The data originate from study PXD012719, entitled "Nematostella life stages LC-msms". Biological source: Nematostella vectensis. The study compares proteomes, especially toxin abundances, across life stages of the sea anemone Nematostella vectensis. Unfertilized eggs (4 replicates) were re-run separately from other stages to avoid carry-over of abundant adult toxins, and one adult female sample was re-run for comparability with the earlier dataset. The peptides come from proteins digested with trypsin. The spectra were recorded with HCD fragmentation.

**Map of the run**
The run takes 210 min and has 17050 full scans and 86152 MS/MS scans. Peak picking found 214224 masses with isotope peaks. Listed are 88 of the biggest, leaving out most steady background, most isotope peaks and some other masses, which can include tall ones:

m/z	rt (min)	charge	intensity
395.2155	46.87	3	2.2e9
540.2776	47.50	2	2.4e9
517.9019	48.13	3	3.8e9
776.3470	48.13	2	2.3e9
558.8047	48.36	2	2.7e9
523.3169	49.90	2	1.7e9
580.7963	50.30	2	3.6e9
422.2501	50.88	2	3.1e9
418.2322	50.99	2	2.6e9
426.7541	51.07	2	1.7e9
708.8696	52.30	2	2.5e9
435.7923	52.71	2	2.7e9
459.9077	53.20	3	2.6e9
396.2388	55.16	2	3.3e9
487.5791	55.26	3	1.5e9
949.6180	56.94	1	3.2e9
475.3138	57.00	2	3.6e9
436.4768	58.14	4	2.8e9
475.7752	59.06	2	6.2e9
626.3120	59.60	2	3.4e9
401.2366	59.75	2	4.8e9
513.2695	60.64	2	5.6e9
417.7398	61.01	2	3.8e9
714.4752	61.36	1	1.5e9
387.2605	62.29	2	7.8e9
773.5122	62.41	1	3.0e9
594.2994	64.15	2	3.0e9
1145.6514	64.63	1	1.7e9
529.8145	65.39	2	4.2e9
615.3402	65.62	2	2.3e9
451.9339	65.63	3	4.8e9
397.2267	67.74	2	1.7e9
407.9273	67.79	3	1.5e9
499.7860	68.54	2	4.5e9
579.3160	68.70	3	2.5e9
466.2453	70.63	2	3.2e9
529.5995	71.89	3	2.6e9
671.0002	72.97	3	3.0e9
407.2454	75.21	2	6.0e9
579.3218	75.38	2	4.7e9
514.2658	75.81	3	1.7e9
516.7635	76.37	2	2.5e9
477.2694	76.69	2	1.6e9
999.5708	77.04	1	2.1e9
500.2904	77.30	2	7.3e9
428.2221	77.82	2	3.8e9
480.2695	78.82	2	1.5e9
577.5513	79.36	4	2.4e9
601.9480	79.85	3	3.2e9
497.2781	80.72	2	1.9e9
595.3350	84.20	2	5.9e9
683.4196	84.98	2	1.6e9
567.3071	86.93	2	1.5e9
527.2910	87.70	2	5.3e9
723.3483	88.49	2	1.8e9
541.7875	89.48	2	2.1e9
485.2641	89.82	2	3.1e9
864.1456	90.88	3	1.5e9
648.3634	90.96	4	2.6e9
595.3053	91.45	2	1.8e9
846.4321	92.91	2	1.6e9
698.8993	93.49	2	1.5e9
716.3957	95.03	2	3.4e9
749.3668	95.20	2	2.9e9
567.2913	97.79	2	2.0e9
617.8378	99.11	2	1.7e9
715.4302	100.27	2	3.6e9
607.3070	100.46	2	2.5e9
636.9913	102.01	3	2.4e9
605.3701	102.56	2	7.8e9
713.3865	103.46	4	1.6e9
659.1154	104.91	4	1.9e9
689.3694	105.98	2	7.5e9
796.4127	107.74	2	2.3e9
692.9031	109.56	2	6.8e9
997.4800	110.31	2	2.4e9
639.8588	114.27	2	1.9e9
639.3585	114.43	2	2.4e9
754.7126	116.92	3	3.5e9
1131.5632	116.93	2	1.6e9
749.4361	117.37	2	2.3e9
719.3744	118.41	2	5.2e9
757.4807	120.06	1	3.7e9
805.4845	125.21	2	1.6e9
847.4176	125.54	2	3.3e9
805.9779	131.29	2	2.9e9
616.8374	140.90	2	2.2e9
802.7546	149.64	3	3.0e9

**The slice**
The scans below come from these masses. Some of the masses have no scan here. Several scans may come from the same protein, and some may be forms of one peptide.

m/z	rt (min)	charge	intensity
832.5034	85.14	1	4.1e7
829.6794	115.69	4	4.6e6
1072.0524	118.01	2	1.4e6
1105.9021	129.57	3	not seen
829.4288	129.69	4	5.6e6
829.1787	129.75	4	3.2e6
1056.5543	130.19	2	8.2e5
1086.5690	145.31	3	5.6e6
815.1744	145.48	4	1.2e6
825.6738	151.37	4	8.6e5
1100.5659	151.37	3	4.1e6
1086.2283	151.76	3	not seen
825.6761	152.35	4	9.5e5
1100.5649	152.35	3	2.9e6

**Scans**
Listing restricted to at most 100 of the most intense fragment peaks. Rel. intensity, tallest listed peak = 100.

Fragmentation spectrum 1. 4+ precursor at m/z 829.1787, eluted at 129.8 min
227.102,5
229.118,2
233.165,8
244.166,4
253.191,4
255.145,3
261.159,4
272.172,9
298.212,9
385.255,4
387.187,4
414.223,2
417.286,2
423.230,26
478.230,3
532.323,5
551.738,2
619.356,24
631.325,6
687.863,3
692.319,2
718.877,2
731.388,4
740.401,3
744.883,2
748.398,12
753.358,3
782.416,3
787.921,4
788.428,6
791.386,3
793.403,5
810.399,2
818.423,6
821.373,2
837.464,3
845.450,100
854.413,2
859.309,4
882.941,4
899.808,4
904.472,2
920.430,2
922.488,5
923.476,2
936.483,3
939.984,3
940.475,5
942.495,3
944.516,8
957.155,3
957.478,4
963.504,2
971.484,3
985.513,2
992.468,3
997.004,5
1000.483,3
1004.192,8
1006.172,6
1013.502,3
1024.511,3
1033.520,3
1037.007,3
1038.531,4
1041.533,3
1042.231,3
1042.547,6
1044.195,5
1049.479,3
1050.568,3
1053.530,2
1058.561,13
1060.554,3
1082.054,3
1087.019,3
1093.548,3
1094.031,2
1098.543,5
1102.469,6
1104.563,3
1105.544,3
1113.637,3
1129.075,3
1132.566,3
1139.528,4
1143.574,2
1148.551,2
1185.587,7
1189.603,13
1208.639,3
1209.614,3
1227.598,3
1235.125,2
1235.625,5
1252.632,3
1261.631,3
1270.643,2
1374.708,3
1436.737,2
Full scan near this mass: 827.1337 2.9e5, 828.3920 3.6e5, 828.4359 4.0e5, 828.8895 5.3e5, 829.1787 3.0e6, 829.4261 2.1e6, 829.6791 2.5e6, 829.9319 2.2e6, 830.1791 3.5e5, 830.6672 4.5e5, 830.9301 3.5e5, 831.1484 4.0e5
Matches:
1) LAIFSDKFQTGLDLEFNK[+57.0215]MNVPESFLPR, probability 0.90
Source protein: Vitellogenin (NEMVEDRAFT_v1g205229, A7S177)
Fragment ions:
y2 272.172
y3 385.255
y5 619.356
y6 748.398
y7 845.450
y7^2 423.230
y8 944.516
y9 1058.561
y10 1189.603
y11 1374.708
y11^2 687.863
y12^2 744.883
y13^2 818.423
y14^2 882.941
y16^2 997.004
y17^2 1053.530
y18^2 1082.054
y19^2 1132.566
y24^3 957.155
y25^3 1006.172
b3 298.212
b5 532.323
b8 922.488
b9 1050.568
b11 1208.639
b13 1436.737
b13^2 718.877
b20^2 1185.587
b21^2 1235.125
y2-17 255.145
y7-18^2 414.223
y9-17 1041.533
y21-17^2 1261.631
b9-17 1033.520
b16-18^2 904.472
internal-PE 227.102
internal-LD 229.118
internal-IF-28 233.165
internal-IF 261.159
internal-TGLD 387.187
internal-FSDK 478.230
b21^2 iso1 1235.625

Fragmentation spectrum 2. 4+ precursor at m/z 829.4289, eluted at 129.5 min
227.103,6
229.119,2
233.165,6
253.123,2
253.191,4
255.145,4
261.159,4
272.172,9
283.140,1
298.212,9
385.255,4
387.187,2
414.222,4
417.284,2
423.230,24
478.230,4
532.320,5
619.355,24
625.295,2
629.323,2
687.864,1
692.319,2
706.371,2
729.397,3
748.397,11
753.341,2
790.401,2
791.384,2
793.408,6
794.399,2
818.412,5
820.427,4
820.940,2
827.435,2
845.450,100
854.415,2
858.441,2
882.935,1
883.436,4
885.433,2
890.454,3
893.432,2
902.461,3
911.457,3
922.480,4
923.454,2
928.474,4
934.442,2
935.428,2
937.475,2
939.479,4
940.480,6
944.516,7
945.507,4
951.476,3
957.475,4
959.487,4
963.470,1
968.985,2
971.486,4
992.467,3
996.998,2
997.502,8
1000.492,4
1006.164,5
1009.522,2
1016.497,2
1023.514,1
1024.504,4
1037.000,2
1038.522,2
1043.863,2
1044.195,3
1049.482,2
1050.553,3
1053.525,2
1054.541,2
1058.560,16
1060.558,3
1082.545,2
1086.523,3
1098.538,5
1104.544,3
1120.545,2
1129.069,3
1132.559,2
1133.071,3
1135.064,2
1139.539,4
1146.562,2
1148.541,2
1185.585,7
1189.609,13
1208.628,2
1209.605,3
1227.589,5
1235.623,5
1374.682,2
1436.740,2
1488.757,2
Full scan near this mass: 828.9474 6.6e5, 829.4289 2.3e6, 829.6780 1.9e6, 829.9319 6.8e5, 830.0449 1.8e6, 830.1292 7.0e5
Relative to scan 1, this peptide measures about 1.00 Da heavier. Recurring here: scan 1's y3, y5, y6, y7, y7^2, y8, y9 and y10. Moved by the same mass, divided by the ion's charge: that scan's b21^2 to 1235.623, y14^2 to 883.436, y16^2 to 997.502, y18^2 to 1082.545, y19^2 to 1133.071.
Matches:
1) LAIFSDKFQTGLDLEFNK[+58.0055]MNVPESFLPR, probability 0.70
2) something unlisted, probability 0.30
Source protein: Vitellogenin (NEMVEDRAFT_v1g205229, A7S177), if the peptide is right
Fragment ions:
y2 272.172
y3 385.255
y5 619.355
y6 748.397
y7 845.450
y7^2 423.230
y8 944.516
y9 1058.560
y10 1189.609
y14^2 883.436
y16^2 997.502
y18^2 1082.545
y19^2 1133.071
y24^3 957.475
y26^3 1044.195
b3 298.212
b5 532.320
b9 1050.553
b11 1208.628
b13 1436.740
b19^2 1129.069
b21^2 1235.623
b24^3 928.474
y2-17 255.145
y7-18 827.435
y7-18^2 414.222
b6-18 629.323
b18-18^2 1054.541
b19-17^2 1120.545
internal-PE 227.103
internal-LD 229.119
internal-IF-28 233.165
internal-IF 261.159
internal-TGLD 387.187
internal-FSDK 478.230

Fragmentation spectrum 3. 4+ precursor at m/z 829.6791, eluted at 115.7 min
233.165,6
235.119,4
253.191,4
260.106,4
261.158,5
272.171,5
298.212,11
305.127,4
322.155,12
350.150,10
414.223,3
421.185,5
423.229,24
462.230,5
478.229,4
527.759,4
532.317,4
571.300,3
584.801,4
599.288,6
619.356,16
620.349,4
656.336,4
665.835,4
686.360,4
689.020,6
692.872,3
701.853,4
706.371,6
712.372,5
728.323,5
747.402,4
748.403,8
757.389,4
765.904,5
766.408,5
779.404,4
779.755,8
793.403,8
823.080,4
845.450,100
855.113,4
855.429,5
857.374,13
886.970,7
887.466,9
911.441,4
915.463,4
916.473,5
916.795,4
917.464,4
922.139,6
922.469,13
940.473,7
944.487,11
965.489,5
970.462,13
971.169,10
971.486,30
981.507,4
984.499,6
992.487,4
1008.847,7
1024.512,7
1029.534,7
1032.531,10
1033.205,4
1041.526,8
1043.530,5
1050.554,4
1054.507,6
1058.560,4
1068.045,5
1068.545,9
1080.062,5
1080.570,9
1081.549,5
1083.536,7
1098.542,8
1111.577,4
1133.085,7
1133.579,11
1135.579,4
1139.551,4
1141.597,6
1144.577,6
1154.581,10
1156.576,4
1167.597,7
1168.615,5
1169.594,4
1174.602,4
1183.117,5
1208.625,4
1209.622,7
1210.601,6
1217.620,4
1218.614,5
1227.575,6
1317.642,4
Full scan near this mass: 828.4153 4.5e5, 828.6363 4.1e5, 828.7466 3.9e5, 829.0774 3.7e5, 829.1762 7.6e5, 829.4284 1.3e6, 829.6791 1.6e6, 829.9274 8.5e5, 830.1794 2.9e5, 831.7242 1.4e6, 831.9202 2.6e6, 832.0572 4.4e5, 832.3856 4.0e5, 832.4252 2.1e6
Matches:
1) LAIFSDKFQTGLDLEFNK[+43.0058]M[+15.9949]NVPESFLPR, probability 0.30
2) something unlisted, probability 0.70
Source protein: Vitellogenin (NEMVEDRAFT_v1g205229, A7S177), if the peptide is right
Fragment ions:
y2 272.171
y5 619.356
y6 748.403
y7 845.450
y7^2 423.229
y9 1058.560
y15^2 940.473
b3 298.212
b5 532.317
b9 1050.554
b11 1208.625
y7-18^2 414.223
y9-17 1041.526
y10-64 1141.597
b14-18^2 766.408
internal-FSDK 478.229

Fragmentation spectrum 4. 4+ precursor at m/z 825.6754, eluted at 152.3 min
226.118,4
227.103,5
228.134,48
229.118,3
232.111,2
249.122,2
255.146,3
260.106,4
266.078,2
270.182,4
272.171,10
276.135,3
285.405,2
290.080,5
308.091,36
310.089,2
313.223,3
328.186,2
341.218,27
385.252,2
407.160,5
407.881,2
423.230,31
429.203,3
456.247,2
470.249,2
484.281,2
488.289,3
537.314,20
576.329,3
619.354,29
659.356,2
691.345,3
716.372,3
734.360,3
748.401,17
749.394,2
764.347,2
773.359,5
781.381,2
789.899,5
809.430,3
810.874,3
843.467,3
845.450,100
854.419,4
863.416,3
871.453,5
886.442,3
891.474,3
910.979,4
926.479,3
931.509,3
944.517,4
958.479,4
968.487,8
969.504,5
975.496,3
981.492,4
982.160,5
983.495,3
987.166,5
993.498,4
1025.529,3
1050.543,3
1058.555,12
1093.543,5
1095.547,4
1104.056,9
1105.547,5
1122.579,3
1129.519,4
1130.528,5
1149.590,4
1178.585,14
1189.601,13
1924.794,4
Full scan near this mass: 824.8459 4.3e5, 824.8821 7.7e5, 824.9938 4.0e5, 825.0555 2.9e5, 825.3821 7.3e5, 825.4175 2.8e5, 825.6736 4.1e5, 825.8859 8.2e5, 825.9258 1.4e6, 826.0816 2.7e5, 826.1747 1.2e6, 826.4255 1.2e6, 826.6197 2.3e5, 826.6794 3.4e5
Relative to scan 1, this peptide measures about 14.01 Da lighter. Recurring here: scan 1's y3, y5, y6, y7, y7^2, y8, y9 and y10. Shifted by that mass, divided by the ion's charge: scan 1's b20^2 to 1178.585.
Matches:
1) [+43.0058]-LAIFSDKFQTGLDLEFNKMNVPESFLPR, probability 0.85
2) something unlisted, probability 0.15
Source protein: Vitellogenin (NEMVEDRAFT_v1g205229, A7S177)
Fragment ions:
y2 272.171
y3 385.252
y5 619.354
y6 748.401
y7 845.450
y7^2 423.230
y8 944.517
y9 1058.555
y10 1189.601
y11^2 659.356
y12^2 716.372
y13^2 789.899
y14^2 854.419
y15^2 910.979
y16^2 968.487
y19^2 1104.056
y25^3 987.166
b2 228.134
b3 341.218
b4 488.289
b20^2 1178.585
y2-17 255.146
y13-17^2 781.381
y19-17^2 1095.547
b16-17^2 926.479
b17-17^2 983.495
a3 313.223
internal-PE 227.103
internal-LD 229.118
internal-FQ 276.135

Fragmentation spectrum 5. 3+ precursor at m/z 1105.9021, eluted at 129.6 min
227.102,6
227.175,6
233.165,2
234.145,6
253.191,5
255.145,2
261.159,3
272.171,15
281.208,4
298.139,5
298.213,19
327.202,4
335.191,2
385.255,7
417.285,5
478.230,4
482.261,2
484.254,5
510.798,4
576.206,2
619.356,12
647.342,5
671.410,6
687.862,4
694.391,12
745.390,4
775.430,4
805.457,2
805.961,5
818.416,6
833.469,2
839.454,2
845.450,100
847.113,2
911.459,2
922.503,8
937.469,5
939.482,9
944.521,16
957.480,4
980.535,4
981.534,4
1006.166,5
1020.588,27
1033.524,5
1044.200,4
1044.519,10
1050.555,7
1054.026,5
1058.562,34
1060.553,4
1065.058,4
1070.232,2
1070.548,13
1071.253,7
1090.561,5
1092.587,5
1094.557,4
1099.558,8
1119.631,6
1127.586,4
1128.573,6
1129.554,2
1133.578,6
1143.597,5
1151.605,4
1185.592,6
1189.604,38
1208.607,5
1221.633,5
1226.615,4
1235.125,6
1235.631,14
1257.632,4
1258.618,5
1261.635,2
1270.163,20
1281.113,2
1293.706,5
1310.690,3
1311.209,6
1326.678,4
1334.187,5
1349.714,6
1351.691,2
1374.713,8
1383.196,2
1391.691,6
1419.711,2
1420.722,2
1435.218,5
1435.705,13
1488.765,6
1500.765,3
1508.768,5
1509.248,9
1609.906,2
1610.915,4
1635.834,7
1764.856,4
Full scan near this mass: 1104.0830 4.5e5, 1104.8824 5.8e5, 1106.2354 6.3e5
Matches:
1) LAIFSDKFQTGLDLEFNK[+43.0058]M[+15.9949]NVPESFLPR, probability 0.35
2) something unlisted, probability 0.65
Source protein: Vitellogenin (NEMVEDRAFT_v1g205229, A7S177), if the peptide is right
Fragment ions:
y2 272.171
y3 385.255
y5 619.356
y7 845.450
y8 944.521
y9 1058.562
y26^3 1044.519
b3 298.213
b6 647.342
b7 775.430
b8 922.503
b9 1050.555
b10 1151.605
b19^2 1129.554
y2-17 255.145
b9-17 1033.524
b13-17 1419.711
internal-FSDK 478.230
b13-17 iso1 1420.722

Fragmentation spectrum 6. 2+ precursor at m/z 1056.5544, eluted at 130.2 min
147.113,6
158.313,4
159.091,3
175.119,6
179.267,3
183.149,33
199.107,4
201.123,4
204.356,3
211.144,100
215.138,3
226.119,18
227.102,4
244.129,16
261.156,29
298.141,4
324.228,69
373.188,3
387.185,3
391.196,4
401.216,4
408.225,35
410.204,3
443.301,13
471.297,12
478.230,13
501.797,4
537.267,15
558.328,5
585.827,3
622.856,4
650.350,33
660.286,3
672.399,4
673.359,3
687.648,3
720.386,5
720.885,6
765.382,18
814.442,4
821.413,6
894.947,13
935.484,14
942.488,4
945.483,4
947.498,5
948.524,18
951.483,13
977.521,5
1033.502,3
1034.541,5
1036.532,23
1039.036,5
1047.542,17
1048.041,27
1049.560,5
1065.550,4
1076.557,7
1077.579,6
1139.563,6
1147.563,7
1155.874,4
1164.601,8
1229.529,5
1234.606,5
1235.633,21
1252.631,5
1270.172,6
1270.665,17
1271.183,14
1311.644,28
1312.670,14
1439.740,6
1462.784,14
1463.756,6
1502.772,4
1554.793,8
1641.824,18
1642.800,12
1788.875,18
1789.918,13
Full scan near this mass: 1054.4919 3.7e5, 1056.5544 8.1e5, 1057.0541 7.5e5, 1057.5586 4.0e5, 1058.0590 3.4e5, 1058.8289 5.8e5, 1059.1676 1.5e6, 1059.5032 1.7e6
Matches:
1) [+26.0157]-LAIFSDKFQTGLDLEFNK, probability 0.90
Source protein: Vitellogenin (NEMVEDRAFT_v1g205229, A7S177)
Fragment ions:
y1 147.113
y2 261.156
y3 408.225
y4 537.267
y5 650.350
y6 765.382
y8 935.484
y9 1036.532
y10 1164.601
y11 1311.644
y12 1439.740
y12^2 720.386
y13 1554.793
y14 1641.824
y14^2 821.413
y15 1788.875
y15^2 894.947
y16^2 951.483
b2 211.144
b3 324.228
b4 471.297
b5 558.328
b6 673.359
b8 948.524
b9 1076.557
b13 1462.784
y2-17 244.129
y3-17 391.196
y10-17 1147.563
y16-18^2 942.488
a2 183.149
a4 443.301
precursor-18^2 1047.542
precursor-17^2 1048.041
internal-TGLD 387.185
internal-FSDK 478.230
y12^2 iso1 720.885

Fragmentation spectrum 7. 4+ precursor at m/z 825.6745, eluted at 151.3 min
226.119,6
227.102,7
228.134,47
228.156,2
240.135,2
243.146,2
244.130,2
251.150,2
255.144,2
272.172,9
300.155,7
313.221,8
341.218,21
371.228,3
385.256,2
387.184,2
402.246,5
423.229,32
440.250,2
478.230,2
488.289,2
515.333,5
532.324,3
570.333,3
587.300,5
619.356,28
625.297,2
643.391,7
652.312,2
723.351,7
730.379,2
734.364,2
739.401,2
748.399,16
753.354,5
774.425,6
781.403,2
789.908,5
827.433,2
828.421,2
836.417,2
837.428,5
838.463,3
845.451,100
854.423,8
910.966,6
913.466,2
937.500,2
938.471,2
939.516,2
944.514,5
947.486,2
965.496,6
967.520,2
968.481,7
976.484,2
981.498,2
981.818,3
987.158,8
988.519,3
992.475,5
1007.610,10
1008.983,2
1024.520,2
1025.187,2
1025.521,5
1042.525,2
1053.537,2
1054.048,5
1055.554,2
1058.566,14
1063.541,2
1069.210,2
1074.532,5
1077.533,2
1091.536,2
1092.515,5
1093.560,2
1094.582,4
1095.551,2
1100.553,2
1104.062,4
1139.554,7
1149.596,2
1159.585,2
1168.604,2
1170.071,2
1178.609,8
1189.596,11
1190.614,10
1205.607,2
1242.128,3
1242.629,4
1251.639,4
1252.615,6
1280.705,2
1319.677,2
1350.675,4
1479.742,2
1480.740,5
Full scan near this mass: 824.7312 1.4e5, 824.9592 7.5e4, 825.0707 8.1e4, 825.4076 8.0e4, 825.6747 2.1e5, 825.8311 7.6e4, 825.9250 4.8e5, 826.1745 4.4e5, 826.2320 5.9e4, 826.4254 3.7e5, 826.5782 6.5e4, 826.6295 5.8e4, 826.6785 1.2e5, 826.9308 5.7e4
The same precursor as scan 4. Shared peaks include that scan's y9, y10, y13^2, y14^2, y15^2, y16^2, y19^2 and y25^3.
Matches:
1) [+43.0058]-LAIFSDKFQTGLDLEFNKMNVPESFLPR, probability 0.90
Source protein: Vitellogenin (NEMVEDRAFT_v1g205229, A7S177)
Fragment ions:
y2 272.172
y3 385.256
y4 532.324
y5 619.356
y6 748.399
y7 845.451
y7^2 423.229
y8 944.514
y9 1058.566
y10 1189.596
y13^2 789.908
y14^2 854.423
y15^2 910.966
y16^2 968.481
y18^2 1053.537
y19^2 1104.062
y25^3 987.158
b2 228.134
b3 341.218
b4 488.289
b8 965.496
b9 1093.560
b11 1251.639
b13 1479.742
b27^3 1042.525
y2-17 255.144
y6-18 730.379
y7-18 827.433
y7-17 828.421
y13-17^2 781.403
y19-17^2 1095.551
y20-17^2 1159.585
b8-18 947.486
b20-17^2 1170.071
a3 313.221
internal-PE 227.102
internal-NK 243.146
internal-DK 244.130
internal-TGLD 387.184
internal-FSDK 478.230

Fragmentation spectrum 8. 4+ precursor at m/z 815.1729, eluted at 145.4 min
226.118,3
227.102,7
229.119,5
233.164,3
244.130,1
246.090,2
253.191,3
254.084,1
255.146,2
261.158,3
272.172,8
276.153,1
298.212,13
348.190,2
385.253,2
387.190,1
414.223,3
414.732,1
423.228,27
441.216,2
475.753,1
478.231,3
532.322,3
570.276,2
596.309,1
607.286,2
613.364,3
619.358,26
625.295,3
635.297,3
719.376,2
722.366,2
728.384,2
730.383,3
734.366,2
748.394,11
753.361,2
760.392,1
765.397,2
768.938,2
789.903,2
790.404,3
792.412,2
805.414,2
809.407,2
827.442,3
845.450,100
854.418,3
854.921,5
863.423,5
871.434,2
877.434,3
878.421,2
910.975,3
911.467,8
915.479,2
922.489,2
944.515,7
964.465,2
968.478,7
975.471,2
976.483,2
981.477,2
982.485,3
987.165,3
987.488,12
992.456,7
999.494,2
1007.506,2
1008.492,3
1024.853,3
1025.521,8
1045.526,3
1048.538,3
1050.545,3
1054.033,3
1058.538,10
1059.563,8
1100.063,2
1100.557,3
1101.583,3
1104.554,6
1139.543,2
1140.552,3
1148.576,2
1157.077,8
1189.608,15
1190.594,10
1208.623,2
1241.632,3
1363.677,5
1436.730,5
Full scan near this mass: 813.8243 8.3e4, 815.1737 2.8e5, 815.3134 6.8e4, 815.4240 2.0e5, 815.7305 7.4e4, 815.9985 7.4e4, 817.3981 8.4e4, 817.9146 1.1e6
Against scan 1, the neutral mass is about 56.02 Da lighter. The peaks in common include scan 1's b13, y2, y3, y5, y6, y7, y7^2 and y8. Shifted by that mass, divided by the ion's charge: scan 1's y13^2 to 790.404, y14^2 to 854.921, y17^2 to 1025.521, y18^2 to 1054.033, y19^2 to 1104.554.
Matches:
1) LAIFSDKFQTGLDLEFNKMN[+0.9840]VPESFLPR, probability 0.85
2) LAIFSDKFQTGLDLEFN[+0.9840]KMNVPESFLPR, probability 0.10
Same sequence; the site is what is uncertain.
Source protein: Vitellogenin (NEMVEDRAFT_v1g205229, A7S177)
Fragment ions, assuming the first:
y2 272.172
y3 385.253
y5 619.358
y6 748.394
y7 845.450
y7^2 423.228
y8 944.515
y9 1059.563
y10 1190.594
y13^2 790.404
y14^2 854.921
y14^3 570.276
y15^2 911.467
y17^2 1025.521
y18^2 1054.033
y19^2 1104.554
y25^3 987.488
b3 298.212
b5 532.322
b8 922.489
b9 1050.545
b11 1208.623
b13 1436.730
b19^2 1100.063
b24^2 1363.677
y2-17 255.146
y6-18 730.383
y7-18 827.442
y7-18^2 414.223
y18-17^2 1045.526
b11-17^2 596.309
b20-18^2 1148.576
internal-PE 227.102
internal-LD 229.119
internal-IF-28 233.164
internal-DK 244.130
internal-IF 261.158
internal-IFS 348.190
internal-TGLD 387.190
internal-FSDK 478.231
b19^2 iso1 1100.557

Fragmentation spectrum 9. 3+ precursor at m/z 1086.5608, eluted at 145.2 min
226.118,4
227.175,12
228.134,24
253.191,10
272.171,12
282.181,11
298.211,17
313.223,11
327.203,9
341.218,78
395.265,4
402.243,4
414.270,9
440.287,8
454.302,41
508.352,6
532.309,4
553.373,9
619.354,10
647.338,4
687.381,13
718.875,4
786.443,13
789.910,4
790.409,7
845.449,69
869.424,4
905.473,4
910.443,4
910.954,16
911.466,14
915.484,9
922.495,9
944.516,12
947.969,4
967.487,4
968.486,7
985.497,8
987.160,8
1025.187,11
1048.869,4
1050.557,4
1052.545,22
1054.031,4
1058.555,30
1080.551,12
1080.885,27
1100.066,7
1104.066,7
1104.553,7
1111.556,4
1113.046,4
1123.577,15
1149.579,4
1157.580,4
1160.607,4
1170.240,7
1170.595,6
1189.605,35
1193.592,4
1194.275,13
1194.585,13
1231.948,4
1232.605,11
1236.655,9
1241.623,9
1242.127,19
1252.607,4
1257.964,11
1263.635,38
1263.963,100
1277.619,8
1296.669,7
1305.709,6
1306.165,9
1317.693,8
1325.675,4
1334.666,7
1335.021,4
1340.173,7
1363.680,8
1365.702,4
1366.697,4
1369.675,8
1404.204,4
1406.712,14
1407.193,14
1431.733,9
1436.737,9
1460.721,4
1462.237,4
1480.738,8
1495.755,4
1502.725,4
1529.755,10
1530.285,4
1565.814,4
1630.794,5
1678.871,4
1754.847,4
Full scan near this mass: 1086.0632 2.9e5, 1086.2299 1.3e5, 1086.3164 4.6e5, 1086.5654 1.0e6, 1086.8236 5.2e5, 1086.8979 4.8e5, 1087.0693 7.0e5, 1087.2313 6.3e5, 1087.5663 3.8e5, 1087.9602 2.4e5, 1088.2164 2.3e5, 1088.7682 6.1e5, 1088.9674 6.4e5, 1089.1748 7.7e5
Same neutral mass as scan 8, at another charge and at about the same time. A modification may sit on another residue here, which would move the fragments between the two sites. The peaks in common include that scan's y2, y5, y7, y8, y13^2, y15^2, y18^2 and y19^2.
Matches:
1) LAIFSDKFQTGLDLEFN[+0.9840]KMNVPESFLPR, probability 0.65
2) something unlisted, probability 0.35
Source protein: Vitellogenin (NEMVEDRAFT_v1g205229, A7S177), if the peptide is right
Fragment ions:
y2 272.171
y5 619.354
y7 845.449
y8 944.516
y9 1058.555
y10 1189.605
y11 1317.693
y13^2 790.409
y15^2 911.466
y18^2 1054.031
y19^2 1104.553
y21^2 1242.127
y22^2 1306.165
y24^2 1407.193
y25^2 1480.738
y26^3 1025.187
b3 298.211
b5 532.309
b6 647.338
b8 922.495
b9 1050.557
b13 1436.737
b13^2 718.875
b15 1678.871
b20^2 1157.580
b24^2 1363.680
b8-17 905.473
precursor-18^3 1080.551
precursor-17^3 1080.885

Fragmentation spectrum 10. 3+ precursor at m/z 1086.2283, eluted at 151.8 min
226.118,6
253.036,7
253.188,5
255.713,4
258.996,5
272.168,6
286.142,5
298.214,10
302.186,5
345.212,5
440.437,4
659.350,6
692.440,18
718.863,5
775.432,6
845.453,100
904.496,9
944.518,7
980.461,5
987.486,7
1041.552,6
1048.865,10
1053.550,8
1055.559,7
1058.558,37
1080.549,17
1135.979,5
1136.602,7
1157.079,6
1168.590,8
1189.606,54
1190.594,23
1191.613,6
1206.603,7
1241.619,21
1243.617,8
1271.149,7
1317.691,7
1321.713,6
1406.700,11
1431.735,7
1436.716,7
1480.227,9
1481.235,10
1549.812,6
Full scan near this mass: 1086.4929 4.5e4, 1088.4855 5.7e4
Against scan 1, this peptide measures about 57.02 Da lighter. Shared peaks include that scan's b3, b13, b13^2, y2, y7, y8, y9 and y10. Shifted by that mass, divided by the ion's charge: that scan's b20^2 to 1157.079, b21^2 to 1206.603, y11 to 1317.691, y11^2 to 659.350, y18^2 to 1053.550.
Matches:
1) LAIFSDKFQTGLDLEFNKMNVPESFLPR, probability 0.99
Source protein: Vitellogenin (NEMVEDRAFT_v1g205229, A7S177)
Fragment ions:
y2 272.168
y7 845.453
y8 944.518
y9 1058.558
y10 1189.606
y11 1317.691
y11^2 659.350
y12 1431.735
y18^2 1053.550
y21^2 1241.619
y24^2 1406.700
y25^2 1480.227
b3 298.214
b7 775.432
b12 1321.713
b13 1436.716
b13^2 718.863
b14 1549.812
b20^2 1157.079
b21^2 1206.603
b8-18 904.496
b11-17 1191.613
precursor-17^3 1080.549

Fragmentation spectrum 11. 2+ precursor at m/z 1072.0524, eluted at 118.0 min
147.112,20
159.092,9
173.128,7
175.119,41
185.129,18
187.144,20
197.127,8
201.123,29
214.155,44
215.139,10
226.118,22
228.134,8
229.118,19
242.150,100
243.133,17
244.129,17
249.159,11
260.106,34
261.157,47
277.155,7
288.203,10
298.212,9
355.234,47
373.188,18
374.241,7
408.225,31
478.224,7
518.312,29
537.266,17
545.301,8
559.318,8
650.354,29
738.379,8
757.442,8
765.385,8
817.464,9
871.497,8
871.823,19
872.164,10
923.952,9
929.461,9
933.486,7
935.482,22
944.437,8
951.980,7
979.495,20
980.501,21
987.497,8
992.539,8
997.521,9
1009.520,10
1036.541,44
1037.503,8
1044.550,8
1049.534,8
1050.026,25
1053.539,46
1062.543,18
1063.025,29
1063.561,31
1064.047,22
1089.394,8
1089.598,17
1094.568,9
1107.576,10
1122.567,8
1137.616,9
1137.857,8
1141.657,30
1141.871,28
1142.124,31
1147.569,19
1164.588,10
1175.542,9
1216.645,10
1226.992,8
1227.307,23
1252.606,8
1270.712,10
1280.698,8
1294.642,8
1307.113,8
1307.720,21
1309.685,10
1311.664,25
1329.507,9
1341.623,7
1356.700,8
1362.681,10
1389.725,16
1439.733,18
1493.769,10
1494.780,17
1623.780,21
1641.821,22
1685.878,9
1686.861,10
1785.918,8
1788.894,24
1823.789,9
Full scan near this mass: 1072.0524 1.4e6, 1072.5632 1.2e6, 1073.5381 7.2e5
Against scan 6, this peptide measures about 31.00 Da heavier. Recurring here: that scan's y6, y8, y9, y10, y11, y12, y14 and y15. Shifted by that mass: scan 6's b9 to 1107.576, b13 to 1493.769.
Matches:
1) [+57.0215]-LAIFSDKFQTGLDLEFNK, probability 0.75
2) something unlisted, probability 0.25
Source protein: Vitellogenin (NEMVEDRAFT_v1g205229, A7S177), if the peptide is right
Fragment ions:
y1 147.112
y2 261.157
y3 408.225
y4 537.266
y5 650.354
y6 765.385
y8 935.482
y9 1036.541
y10 1164.588
y11 1311.664
y12 1439.733
y14 1641.821
y15 1788.894
b2 242.150
b3 355.234
b9 1107.576
b13 1493.769
y2-17 244.129
y10-17 1147.569
y11-17 1294.642
y14-18 1623.780
b13-18^2 738.379
b16-17^2 933.486
a2 214.155
precursor-17^2 1063.561
b13 iso1 1494.780

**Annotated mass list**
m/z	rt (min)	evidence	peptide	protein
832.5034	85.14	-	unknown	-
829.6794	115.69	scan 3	LAIFSDKFQTGLDLEFNK[+43.0058]M[+15.9949]NVPESFLPR (only a guess)	Vitellogenin (A7S177), if the peptide is right
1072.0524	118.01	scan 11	[+57.0215]-LAIFSDKFQTGLDLEFNK (uncertain)	Vitellogenin (A7S177), if the peptide is right
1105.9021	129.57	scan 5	LAIFSDKFQTGLDLEFNK[+43.0058]M[+15.9949]NVPESFLPR (only a guess)	Vitellogenin (A7S177), if the peptide is right
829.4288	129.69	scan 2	LAIFSDKFQTGLDLEFNK[+58.0055]MNVPESFLPR (uncertain)	Vitellogenin (A7S177), if the peptide is right
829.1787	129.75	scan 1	LAIFSDKFQTGLDLEFNK[+57.0215]MNVPESFLPR	Vitellogenin (A7S177)
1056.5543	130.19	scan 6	[+26.0157]-LAIFSDKFQTGLDLEFNK	Vitellogenin (A7S177)
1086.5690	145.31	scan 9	LAIFSDKFQTGLDLEFN[+0.9840]KMNVPESFLPR (uncertain)	Vitellogenin (A7S177), if the peptide is right
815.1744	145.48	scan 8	LAIFSDKFQTGLDLEFNKMN[+0.9840]VPESFLPR (site uncertain)	Vitellogenin (A7S177)
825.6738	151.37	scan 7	[+43.0058]-LAIFSDKFQTGLDLEFNKMNVPESFLPR	Vitellogenin (A7S177)
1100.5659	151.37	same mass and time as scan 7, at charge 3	[+43.0058]-LAIFSDKFQTGLDLEFNKMNVPESFLPR	Vitellogenin (A7S177)
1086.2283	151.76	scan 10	LAIFSDKFQTGLDLEFNKMNVPESFLPR	Vitellogenin (A7S177)
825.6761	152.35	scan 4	[+43.0058]-LAIFSDKFQTGLDLEFNKMNVPESFLPR	Vitellogenin (A7S177)
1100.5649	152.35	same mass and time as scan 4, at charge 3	[+43.0058]-LAIFSDKFQTGLDLEFNKMNVPESFLPR	Vitellogenin (A7S177)

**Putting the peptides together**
- Scans 1, 4, 6, 7, 8 and 10: 2 peptides of Vitellogenin (NEMVEDRAFT_v1g205229, A7S177). These scans cover residues 717-744 of its 1488 residues. Scans 2, 3, 5, 9 and 11 may belong here too.